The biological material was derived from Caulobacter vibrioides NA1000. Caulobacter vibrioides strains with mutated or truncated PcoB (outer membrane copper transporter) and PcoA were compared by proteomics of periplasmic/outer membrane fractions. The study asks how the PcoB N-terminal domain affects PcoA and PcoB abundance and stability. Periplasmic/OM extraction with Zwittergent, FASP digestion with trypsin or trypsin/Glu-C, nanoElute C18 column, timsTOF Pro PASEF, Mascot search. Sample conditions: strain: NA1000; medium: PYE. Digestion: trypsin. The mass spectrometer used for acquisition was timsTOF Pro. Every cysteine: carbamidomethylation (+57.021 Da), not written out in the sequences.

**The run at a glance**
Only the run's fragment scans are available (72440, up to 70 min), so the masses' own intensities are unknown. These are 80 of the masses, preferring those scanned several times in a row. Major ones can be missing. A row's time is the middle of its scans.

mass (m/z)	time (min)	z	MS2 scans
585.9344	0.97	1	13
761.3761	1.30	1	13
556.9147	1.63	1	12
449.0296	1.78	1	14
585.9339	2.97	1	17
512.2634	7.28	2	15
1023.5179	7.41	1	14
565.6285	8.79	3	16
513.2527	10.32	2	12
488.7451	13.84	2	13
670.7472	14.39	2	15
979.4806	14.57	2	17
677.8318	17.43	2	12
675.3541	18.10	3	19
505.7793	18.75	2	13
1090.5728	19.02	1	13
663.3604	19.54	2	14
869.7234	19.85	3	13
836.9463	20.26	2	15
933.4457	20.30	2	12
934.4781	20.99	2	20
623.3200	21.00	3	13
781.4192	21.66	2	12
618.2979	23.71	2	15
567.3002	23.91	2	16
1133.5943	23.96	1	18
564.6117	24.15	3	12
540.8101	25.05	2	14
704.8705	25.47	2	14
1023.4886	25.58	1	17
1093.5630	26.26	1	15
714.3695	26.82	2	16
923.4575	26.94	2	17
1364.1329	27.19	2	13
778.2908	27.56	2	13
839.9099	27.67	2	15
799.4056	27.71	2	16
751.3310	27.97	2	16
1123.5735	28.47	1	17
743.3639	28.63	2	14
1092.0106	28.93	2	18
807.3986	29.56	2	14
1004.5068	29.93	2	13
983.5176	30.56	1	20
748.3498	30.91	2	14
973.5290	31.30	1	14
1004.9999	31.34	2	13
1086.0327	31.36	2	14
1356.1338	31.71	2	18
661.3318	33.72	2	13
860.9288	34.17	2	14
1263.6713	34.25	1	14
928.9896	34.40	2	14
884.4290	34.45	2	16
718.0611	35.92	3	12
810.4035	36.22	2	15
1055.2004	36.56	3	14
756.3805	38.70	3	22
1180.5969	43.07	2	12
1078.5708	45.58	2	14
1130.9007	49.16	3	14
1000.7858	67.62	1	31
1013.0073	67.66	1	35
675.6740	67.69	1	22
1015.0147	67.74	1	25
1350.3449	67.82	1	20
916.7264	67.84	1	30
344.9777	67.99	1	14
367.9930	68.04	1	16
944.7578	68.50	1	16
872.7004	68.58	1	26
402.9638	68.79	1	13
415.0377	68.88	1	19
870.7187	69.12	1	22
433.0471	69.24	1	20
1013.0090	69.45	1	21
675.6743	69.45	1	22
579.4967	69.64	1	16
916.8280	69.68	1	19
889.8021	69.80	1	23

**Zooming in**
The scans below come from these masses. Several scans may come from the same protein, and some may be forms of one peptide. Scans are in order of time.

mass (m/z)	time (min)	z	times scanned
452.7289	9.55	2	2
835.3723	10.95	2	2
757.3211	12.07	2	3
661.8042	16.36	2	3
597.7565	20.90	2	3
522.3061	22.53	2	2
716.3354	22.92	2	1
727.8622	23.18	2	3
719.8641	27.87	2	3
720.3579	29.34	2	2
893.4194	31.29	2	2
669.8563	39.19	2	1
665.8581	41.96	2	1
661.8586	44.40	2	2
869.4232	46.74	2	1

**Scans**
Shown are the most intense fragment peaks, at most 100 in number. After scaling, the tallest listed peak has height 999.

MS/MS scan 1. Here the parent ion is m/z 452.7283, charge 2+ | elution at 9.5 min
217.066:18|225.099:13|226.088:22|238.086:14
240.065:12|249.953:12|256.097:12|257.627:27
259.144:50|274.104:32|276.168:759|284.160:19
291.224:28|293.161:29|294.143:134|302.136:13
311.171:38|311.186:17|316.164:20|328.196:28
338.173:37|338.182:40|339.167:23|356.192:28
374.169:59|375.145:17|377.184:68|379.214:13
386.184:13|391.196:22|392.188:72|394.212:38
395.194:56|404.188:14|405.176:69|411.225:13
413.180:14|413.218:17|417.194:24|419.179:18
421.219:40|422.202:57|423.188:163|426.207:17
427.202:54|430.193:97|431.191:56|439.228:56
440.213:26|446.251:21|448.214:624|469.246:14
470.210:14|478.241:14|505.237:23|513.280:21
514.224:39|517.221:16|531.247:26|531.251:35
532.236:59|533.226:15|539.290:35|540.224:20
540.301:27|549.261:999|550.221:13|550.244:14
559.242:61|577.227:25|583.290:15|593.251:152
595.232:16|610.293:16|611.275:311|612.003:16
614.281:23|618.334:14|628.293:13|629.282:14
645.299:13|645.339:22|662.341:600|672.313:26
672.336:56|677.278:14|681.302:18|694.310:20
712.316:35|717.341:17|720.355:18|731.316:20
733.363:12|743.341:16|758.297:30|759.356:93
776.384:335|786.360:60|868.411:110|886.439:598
ID: QNLTGDTR (99%)
Interpreted peaks:
b2-H2O	225.099
y2-NH3	259.144
int(TGD)	274.104
y2	276.168
a3	328.196
b3-H2O	338.182
b3-NH3	339.167
b3	356.192
y3-NH3	374.169
y3	391.196
y4-NH3	431.191
b4-H2O	439.228
b4-NH3	440.213
y4	448.214
y5-H2O	531.251
y5-NH3	532.236
y5	549.261
b6-H2O	611.275
b6	629.282
y6	662.341
b7-H2O	712.316
y7-NH3	759.356
y7	776.384

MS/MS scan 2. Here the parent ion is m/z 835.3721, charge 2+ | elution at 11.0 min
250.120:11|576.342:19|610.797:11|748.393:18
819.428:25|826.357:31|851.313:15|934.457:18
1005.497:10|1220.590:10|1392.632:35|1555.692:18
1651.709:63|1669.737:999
ID: NYGDTNADAGDSVSKR (99%)
Interpreted peaks:
a2	250.120
y5	576.342
y12²⁺	610.797
y7	748.393
y8	819.428
precursor-H2O²⁺	826.357
b8	851.313
y9	934.457
y10	1005.497
y12	1220.590
y14	1392.632
y15	1555.692
precursor	1669.737

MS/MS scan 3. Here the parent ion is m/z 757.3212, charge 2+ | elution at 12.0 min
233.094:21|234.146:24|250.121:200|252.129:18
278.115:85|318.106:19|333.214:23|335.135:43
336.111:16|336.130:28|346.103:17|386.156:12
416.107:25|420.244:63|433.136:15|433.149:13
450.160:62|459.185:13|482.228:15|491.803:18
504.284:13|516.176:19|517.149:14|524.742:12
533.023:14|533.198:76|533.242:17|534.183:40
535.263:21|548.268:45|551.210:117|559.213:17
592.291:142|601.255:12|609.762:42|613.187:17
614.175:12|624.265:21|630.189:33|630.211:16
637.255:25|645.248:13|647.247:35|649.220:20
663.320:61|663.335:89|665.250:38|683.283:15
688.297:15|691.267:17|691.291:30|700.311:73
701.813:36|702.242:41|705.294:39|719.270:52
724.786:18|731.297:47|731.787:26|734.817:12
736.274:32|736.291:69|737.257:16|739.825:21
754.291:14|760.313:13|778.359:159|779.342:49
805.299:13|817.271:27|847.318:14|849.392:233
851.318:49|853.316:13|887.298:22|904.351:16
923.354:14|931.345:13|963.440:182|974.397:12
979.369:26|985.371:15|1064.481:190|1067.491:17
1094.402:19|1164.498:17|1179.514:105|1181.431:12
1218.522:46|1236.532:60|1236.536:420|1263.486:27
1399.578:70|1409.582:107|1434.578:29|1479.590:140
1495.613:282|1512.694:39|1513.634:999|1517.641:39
Against scan 2, this peptide measures about 156.10 Da lighter. Shared peaks include scan 2's b8. Moved by the same mass: that scan's y5 to 420.244 (y4 here), y7 to 592.291 (y6 here), y8 to 663.335 (y7 here), y9 to 778.359 (y8 here), y10 to 849.392 (y9 here).
ID: NYGDTNADAGDSVSK (99%)
Interpreted peaks:
y2	234.146
a2	250.121
b2	278.115
b3-NH3	318.106
y3	333.214
b3	335.135
y4	420.244
b4-NH3	433.136
b4	450.160
y10²⁺	482.228
b5-H2O	533.198
b5-NH3	534.183
y5	535.263
b5	551.210
y6	592.291
y13-H2O²⁺	609.762
a6	637.255
b6-H2O	647.247
y7	663.335
b6	665.250
y14-H2O²⁺	691.291
y14²⁺	700.311
b7-NH3	719.270
b7	736.291
y8	778.359
y9	849.392
b8	851.318
b9-H2O	904.351
y10	963.440
b10	979.369
y11	1064.481
b11	1094.402
y12	1179.514
b12	1181.431
y13-H2O	1218.522
y13	1236.532
b13-NH3	1263.486
y14	1399.578
precursor	1513.634

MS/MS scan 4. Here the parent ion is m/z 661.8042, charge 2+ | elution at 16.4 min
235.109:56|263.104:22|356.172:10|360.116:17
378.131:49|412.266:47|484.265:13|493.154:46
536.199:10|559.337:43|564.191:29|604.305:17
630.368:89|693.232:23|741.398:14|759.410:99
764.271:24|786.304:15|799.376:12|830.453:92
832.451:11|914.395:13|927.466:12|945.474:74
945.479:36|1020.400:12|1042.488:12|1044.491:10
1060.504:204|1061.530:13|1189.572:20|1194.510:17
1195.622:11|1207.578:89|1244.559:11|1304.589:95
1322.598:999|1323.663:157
ID: DFDDAEAFHKK (99%)
Interpreted peaks:
a2	235.109
b2	263.104
int(AFH)	356.172
b3-H2O	360.116
b3	378.131
y3	412.266
int(AFHK)	484.265
b4	493.154
a5	536.199
y4	559.337
b5	564.191
y5	630.368
b6	693.232
y6-H2O	741.398
y6	759.410
b7	764.271
y7	830.453
y8-H2O	927.466
y8	945.479
y9-H2O	1042.488
y9	1060.504
y10-H2O	1189.572
y10	1207.578
precursor	1322.598

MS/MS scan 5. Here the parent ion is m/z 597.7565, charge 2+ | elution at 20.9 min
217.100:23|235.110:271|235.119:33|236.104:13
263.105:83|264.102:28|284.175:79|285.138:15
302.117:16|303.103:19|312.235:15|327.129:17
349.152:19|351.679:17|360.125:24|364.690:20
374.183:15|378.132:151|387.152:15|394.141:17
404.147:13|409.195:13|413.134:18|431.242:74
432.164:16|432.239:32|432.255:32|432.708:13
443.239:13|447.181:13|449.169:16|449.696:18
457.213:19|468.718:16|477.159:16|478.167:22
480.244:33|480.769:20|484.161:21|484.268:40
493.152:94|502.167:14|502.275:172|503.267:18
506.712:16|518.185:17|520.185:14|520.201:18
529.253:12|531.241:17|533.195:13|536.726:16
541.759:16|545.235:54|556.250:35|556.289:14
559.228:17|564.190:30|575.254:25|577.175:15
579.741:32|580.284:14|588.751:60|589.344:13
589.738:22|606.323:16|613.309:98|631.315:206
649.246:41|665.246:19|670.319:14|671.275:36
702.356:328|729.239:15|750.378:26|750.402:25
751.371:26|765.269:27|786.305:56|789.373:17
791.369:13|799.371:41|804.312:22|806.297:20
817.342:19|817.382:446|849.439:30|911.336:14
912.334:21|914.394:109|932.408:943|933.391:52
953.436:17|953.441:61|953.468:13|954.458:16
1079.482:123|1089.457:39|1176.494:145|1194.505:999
Against scan 4, the neutral mass is about 128.10 Da lighter. Recurring here: that scan's b2, b3, b4 and b5. Shifted by that mass: scan 4's y3 to 284.175 (y2 here), y4 to 431.242 (y3 here), y5 to 502.275 (y4 here), y6 to 631.315 (y5 here), y7 to 702.356 (y6 here).
ID: DFDDAEAFHK (99%)
Interpreted peaks:
a2	235.110
b2	263.105
y2	284.175
y6²⁺	351.679
b3-H2O	360.125
b3	378.132
int(DAEA)	387.152
y7²⁺	409.195
y3	431.242
y4-H2O	484.268
b4	493.152
y4	502.275
y9-H2O²⁺	531.241
b5	564.190
precursor-H2O²⁺	588.751
y5-H2O	613.309
y5	631.315
y6	702.356
y7-H2O	799.371
y7	817.382
b8	911.336
y8-H2O	914.394
y8	932.408
y9	1079.482
precursor	1194.505

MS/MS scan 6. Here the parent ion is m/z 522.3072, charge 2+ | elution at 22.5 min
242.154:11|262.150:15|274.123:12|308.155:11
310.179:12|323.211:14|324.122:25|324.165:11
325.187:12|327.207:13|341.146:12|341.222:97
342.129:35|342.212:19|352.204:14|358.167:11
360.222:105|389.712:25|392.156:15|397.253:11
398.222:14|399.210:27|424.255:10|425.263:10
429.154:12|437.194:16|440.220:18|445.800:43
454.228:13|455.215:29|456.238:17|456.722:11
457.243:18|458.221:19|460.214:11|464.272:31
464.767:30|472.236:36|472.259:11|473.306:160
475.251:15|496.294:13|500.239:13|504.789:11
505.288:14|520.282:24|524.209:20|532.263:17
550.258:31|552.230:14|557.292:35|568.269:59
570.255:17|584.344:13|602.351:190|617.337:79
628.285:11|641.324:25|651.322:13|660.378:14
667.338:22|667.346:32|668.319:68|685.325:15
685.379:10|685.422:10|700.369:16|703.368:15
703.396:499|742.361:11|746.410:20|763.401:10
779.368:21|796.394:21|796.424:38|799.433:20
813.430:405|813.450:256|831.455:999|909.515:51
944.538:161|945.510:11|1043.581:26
ID: VIQTELNVK (99%)
Interpreted peaks:
b3-H2O	323.211
b3	341.222
y3-H2O	342.212
y6²⁺	352.204
y3	360.222
b4-H2O	424.255
int(TELN)	458.221
int(IQTE)	472.236
y4	473.306
y5-H2O	584.344
y5	602.351
y6-H2O	685.379
y6	703.396
y7-H2O	813.450
y7	831.455
y8	944.538

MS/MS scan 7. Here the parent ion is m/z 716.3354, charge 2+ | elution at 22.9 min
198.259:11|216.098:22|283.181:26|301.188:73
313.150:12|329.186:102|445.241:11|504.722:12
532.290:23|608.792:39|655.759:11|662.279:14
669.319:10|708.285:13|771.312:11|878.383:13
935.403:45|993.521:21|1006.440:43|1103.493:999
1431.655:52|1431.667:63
ID: GSAIPAGGCEAQWK (90%)
Interpreted peaks:
b3	216.098
a4	301.188
b4	329.186
y4	532.290
y11²⁺	608.792
y7	878.383
y8	935.403
y9	1006.440
y10	1103.493
precursor	1431.667

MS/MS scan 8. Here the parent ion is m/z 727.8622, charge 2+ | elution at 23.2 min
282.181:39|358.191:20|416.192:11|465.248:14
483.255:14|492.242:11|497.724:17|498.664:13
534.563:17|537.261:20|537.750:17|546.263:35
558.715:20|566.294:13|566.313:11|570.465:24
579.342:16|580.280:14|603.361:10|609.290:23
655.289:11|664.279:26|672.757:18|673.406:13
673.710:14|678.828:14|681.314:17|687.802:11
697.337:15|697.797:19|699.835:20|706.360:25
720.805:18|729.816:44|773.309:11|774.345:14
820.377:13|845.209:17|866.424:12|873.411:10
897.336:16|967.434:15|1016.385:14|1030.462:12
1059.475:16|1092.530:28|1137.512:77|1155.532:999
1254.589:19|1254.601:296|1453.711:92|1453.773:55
ID: VTVPGQTYDVTM(+15.99)K (90%)
Interpreted peaks:
b3-H2O	282.181
y5	609.290
y7	873.411
y10-H2O	1137.512
y10	1155.532
y11	1254.601

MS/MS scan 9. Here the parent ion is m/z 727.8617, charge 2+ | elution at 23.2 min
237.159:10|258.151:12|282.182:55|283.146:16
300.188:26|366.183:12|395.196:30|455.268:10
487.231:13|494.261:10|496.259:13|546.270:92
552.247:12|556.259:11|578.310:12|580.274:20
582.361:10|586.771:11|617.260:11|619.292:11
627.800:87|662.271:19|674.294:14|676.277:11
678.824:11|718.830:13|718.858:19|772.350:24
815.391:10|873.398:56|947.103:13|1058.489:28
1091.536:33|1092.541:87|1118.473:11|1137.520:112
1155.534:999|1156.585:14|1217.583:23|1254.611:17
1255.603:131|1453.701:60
Same precursor as scan 8 and at about the same time. The peaks in common include that scan's y7, y10 and y11.
ID: VTVPGQTYDVTM(+15.99)K (99%)
Interpreted peaks:
b3-H2O	282.182
b3	300.188
y3	395.196
y4	494.261
y11-NH3²⁺	619.292
y11²⁺	627.800
int(PGQTYD)	662.271
precursor-H2O²⁺	718.858
y6	772.350
y7	873.398
y9	1058.489
y10-CH4SO	1091.536
y10-H2O	1137.520
y10	1155.534
y11	1254.611

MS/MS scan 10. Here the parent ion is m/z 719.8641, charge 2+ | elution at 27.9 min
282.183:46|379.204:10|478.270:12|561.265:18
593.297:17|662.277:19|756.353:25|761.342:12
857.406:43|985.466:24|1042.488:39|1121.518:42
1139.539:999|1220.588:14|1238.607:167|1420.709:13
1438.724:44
Compared with scan 9, this peptide measures about 16.00 Da lighter. Shifted by that mass: scan 9's y3 to 379.204, y4 to 478.270, y6 to 756.353, y7 to 857.406, y9 to 1042.488.
ID: VTVPGQTYDVTMK (99%)
Interpreted peaks:
b3-H2O	282.183
y3	379.204
y4	478.270
y10-H2O²⁺	561.265
y5	593.297
int(PGQTYD)	662.277
y6	756.353
y7	857.406
y8	985.466
y9	1042.488
y10	1139.539
y11-H2O	1220.588
y11	1238.607
precursor	1438.724

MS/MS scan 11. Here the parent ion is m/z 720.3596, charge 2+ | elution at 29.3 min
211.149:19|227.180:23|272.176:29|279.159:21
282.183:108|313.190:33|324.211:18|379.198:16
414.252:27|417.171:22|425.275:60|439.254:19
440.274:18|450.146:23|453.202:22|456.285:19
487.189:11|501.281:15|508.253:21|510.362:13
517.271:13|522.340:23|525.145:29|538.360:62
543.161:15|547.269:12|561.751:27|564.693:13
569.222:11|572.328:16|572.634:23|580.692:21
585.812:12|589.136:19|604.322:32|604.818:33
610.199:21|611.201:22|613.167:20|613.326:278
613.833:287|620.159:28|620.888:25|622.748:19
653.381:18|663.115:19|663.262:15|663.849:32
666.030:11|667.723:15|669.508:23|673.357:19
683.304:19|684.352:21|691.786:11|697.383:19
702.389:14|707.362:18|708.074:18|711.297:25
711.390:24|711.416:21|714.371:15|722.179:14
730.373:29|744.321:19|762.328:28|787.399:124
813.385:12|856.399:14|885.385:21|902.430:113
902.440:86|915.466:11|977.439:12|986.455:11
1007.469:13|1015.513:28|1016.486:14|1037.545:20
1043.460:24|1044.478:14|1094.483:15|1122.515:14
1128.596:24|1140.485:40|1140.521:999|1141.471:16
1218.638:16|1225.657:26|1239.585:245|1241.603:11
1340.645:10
Against scan 10, this peptide measures about 0.99 Da heavier. Shared peaks include that scan's y3. Shifted by that mass: scan 10's y8 to 986.455, y9 to 1043.460, y10 to 1140.521, y11 to 1239.585.
ID: VTVPGQ(+0.98)TYDVTMK (95%)
Interpreted peaks:
b3-H2O	282.183
y3	379.198
y10-H2O²⁺	561.751
int(PGQ(+0.98)TYD)	663.262
b7	684.352
y8	986.455
y9	1043.460
b10-NH3	1044.478
y10-H2O	1122.515
y10	1140.521
y11	1239.585
y12	1340.645

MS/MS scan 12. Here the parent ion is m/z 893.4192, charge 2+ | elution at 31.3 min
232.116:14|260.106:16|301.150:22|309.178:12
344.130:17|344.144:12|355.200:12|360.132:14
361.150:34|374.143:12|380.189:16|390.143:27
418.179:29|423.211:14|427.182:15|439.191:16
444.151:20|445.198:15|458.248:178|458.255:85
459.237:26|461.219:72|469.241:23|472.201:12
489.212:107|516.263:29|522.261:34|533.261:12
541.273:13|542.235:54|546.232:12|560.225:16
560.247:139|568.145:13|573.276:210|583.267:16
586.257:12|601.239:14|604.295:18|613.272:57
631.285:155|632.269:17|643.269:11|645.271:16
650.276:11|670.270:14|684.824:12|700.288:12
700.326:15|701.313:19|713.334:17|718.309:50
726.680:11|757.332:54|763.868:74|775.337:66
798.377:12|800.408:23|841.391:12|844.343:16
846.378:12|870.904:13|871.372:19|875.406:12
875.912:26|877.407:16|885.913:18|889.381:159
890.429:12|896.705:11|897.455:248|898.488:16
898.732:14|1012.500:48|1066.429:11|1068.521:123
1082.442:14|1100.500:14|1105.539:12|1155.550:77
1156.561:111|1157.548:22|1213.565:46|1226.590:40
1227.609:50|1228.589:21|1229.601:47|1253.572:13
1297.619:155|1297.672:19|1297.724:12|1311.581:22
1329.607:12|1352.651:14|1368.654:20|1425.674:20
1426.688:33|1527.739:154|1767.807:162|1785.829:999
ID: CVTGAAASGNPNLDPWR (99%)
Interpreted peaks:
b2	260.106
int(TGAA)	301.150
b3	361.150
b4	418.179
y3	458.248
a5	461.219
b5	489.212
b6-H2O	542.235
b6	560.247
y4	573.276
b7-H2O	613.272
b7	631.285
y13²⁺	684.824
y14²⁺	713.334
b8	718.309
b9-H2O	757.332
y15²⁺	763.868
b9	775.337
y6	800.408
b10-H2O	871.372
b10	889.381
y7	897.455
y9	1068.521
y10	1155.550
b13	1213.565
y11	1226.590
y12	1297.619
b14-NH3	1311.581
y13	1368.654
y14	1425.674
y14 13C	1426.688
precursor	1785.829

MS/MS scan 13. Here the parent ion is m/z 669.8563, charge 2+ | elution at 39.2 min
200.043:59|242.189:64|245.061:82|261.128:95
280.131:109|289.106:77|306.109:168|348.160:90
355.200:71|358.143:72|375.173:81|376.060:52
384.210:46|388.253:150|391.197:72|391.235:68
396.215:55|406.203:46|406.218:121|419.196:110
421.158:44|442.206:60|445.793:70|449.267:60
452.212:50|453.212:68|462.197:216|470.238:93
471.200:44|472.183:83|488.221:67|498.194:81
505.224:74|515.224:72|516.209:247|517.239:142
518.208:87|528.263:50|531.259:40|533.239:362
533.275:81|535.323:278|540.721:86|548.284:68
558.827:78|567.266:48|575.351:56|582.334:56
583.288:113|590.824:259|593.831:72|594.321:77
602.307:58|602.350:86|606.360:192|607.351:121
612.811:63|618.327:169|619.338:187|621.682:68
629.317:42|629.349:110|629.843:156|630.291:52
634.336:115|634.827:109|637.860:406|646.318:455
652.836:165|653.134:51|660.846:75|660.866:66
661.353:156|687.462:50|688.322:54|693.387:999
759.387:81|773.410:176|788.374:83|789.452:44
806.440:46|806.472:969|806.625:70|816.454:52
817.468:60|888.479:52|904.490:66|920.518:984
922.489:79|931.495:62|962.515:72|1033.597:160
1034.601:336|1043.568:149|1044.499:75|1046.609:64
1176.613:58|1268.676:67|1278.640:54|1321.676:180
ID: ASM(+15.99)LNISAFQLK (99%)
Interpreted peaks:
b3	306.109
int(SM(+15.99)L)	348.160
y3	388.253
a4	391.197
b4	419.196
int(SM(+15.99)LN)	462.197
b5-H2O	515.224
b5-NH3	516.209
b5	533.239
y4	535.323
y10²⁺	590.824
y5	606.360
a6	618.327
y11²⁺	634.336
precursor-CH4SO²⁺	637.860
b6	646.318
precursor-H2O²⁺	660.846
y6	693.387
y7-NH3	789.452
y7	806.472
y8	920.518
y9	1033.597

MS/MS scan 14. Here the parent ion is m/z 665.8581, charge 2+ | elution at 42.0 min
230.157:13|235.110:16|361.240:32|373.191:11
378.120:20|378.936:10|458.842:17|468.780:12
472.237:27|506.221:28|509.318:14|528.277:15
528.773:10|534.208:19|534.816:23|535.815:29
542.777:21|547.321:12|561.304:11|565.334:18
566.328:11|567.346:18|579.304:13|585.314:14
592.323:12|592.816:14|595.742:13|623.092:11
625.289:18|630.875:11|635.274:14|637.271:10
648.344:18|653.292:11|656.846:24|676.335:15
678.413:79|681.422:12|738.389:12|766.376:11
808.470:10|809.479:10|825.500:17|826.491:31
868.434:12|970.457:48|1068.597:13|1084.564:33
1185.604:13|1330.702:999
ID: FDDKFLGFITK (99%)
Interpreted peaks:
a2	235.110
y3	361.240
y8-NH3²⁺	468.780
b4	506.221
y9²⁺	534.816
y5-H2O	547.321
y5	565.334
y10²⁺	592.323
b5-H2O	635.274
b5	653.292
precursor-H2O²⁺	656.846
y6	678.413
b6	766.376
y7-NH3	808.470
y7-NH3 13C	809.479
y7	825.500
b8	970.457
y9	1068.597
precursor	1330.702

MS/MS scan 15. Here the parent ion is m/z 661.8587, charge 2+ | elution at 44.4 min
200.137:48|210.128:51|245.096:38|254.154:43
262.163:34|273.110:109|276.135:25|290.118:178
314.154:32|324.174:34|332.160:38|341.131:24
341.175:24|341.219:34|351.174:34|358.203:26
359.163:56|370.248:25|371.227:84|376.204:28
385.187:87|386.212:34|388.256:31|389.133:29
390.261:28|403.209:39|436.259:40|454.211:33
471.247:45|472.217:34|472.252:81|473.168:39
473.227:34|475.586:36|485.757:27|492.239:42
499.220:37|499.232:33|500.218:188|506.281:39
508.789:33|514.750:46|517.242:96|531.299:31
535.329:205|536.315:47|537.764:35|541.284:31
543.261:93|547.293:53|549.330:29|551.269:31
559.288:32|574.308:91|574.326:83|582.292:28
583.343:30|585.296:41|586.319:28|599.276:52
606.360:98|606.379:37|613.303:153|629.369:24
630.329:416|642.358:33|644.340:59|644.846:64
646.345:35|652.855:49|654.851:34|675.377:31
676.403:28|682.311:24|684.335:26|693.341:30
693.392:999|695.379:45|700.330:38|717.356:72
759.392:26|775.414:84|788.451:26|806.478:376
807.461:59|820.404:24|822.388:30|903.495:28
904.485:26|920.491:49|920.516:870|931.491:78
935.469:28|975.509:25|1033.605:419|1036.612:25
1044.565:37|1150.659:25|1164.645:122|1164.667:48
Relative to scan 13, this peptide measures about 16.00 Da lighter. Shared peaks include scan 13's y3, y4, y5, y6, y7, y8 and y9. Moved by the same mass: scan 13's b3 to 290.118, b4 to 403.209, b5 to 517.242, b6 to 630.329.
ID: ASMLNISAFQLK (99%)
Interpreted peaks:
int(FQ)	276.135
b3	290.118
int(LNI)	341.219
y3-H2O	370.248
y3-NH3	371.227
b4-H2O	385.187
y3	388.256
b4	403.209
b5-H2O	499.232
b5-NH3	500.218
y9-NH3²⁺	508.789
b5	517.242
y4	535.329
y10-NH3²⁺	574.308
y5	606.360
b6-NH3	613.303
b6	630.329
precursor-H2O²⁺	652.855
y6-H2O	675.377
y6	693.392
b7-NH3	700.330
b7	717.356
y7-H2O	788.451
y7	806.478
y8-NH3	903.495
y8	920.516
b9	935.469
y9	1033.605
y10	1164.645

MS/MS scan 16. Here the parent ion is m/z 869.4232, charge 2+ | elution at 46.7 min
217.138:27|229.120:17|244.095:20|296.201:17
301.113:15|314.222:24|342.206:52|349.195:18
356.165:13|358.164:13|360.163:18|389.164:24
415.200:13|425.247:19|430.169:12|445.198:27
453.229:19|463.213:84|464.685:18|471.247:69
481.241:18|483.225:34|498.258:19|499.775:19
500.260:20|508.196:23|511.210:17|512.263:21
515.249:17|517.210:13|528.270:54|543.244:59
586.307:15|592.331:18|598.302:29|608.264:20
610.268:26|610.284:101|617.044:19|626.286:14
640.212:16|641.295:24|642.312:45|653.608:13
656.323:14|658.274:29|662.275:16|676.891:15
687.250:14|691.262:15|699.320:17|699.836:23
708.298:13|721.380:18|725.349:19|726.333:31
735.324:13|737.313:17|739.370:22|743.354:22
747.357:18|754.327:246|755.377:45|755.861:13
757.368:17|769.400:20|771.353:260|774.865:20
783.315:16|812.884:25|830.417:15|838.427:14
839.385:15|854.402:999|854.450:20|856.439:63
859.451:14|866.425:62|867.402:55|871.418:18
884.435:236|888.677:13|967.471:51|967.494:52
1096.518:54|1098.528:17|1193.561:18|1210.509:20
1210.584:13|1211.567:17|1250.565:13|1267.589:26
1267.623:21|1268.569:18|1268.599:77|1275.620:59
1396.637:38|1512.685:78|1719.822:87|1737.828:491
ID: LDLEGNEIPFFDNSK (99%)
Interpreted peaks:
b2	229.120
int(NE)	244.095
int(EGN)	301.113
b3	342.206
int(DLE)	358.164
y4-H2O	445.198
b4-H2O	453.229
y4	463.213
b4	471.247
b5	528.270
y5	610.284
b6	642.312
int(PFFDNS)	708.298
a7	743.354
b7-NH3	754.327
y13²⁺	755.377
b7	771.353
y14²⁺	812.884
y7	854.402
a8	856.439
b8-H2O	866.425
b8-NH3	867.402
b8	884.435
y8	967.494
y9	1096.518
y10-NH3	1193.561
y10	1210.584
y11-NH3	1250.565
y11	1267.589
b11	1275.620
y12	1396.637
precursor	1737.828

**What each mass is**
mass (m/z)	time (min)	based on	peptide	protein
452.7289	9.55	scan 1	QNLTGDTR	TonB-dependent receptor (A0A0H3C6A4)
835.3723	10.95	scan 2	NYGDTNADAGDSVSKR	TonB-dependent receptor (A0A0H3C6A4)
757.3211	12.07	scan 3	NYGDTNADAGDSVSK	TonB-dependent receptor (A0A0H3C6A4)
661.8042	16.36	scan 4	DFDDAEAFHKK	TonB-dependent receptor (A0A0H3C6A4)
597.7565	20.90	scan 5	DFDDAEAFHK	TonB-dependent receptor (A0A0H3C6A4)
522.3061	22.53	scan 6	VIQTELNVK	TonB-dependent receptor (A0A0H3C6A4)
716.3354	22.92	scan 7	GSAIPAGGCEAQWK	TonB-dependent receptor (A0A0H3C6A4)
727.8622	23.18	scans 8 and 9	VTVPGQTYDVTM(+15.99)K	TonB-dependent receptor (A0A0H3C6A4)
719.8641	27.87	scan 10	VTVPGQTYDVTMK	TonB-dependent receptor (A0A0H3C6A4)
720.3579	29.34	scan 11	VTVPGQ(+0.98)TYDVTMK	TonB-dependent receptor (A0A0H3C6A4)
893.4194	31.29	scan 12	CVTGAAASGNPNLDPWR	TonB-dependent receptor (A0A0H3C6A4)
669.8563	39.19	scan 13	ASM(+15.99)LNISAFQLK	TonB-dependent receptor (A0A0H3C6A4)
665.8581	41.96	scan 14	FDDKFLGFITK	TonB-dependent receptor (A0A0H3C6A4)
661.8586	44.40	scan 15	ASMLNISAFQLK	TonB-dependent receptor (A0A0H3C6A4)
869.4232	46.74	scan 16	LDLEGNEIPFFDNSK	TonB-dependent receptor (A0A0H3C6A4)

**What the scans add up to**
- Scans 1, 2, 3, 4, 5, 6, 7, 8, 9, 10, 11, 12, 13, 14, 15 and 16: 12 peptides of TonB-dependent receptor (CCNA_01021, A0A0H3C6A4). These scans cover residues 530-540, 575-588, 655-665, 673-685, 708-740, 797-813, 828-839 and 917-931 of its 1037 residues.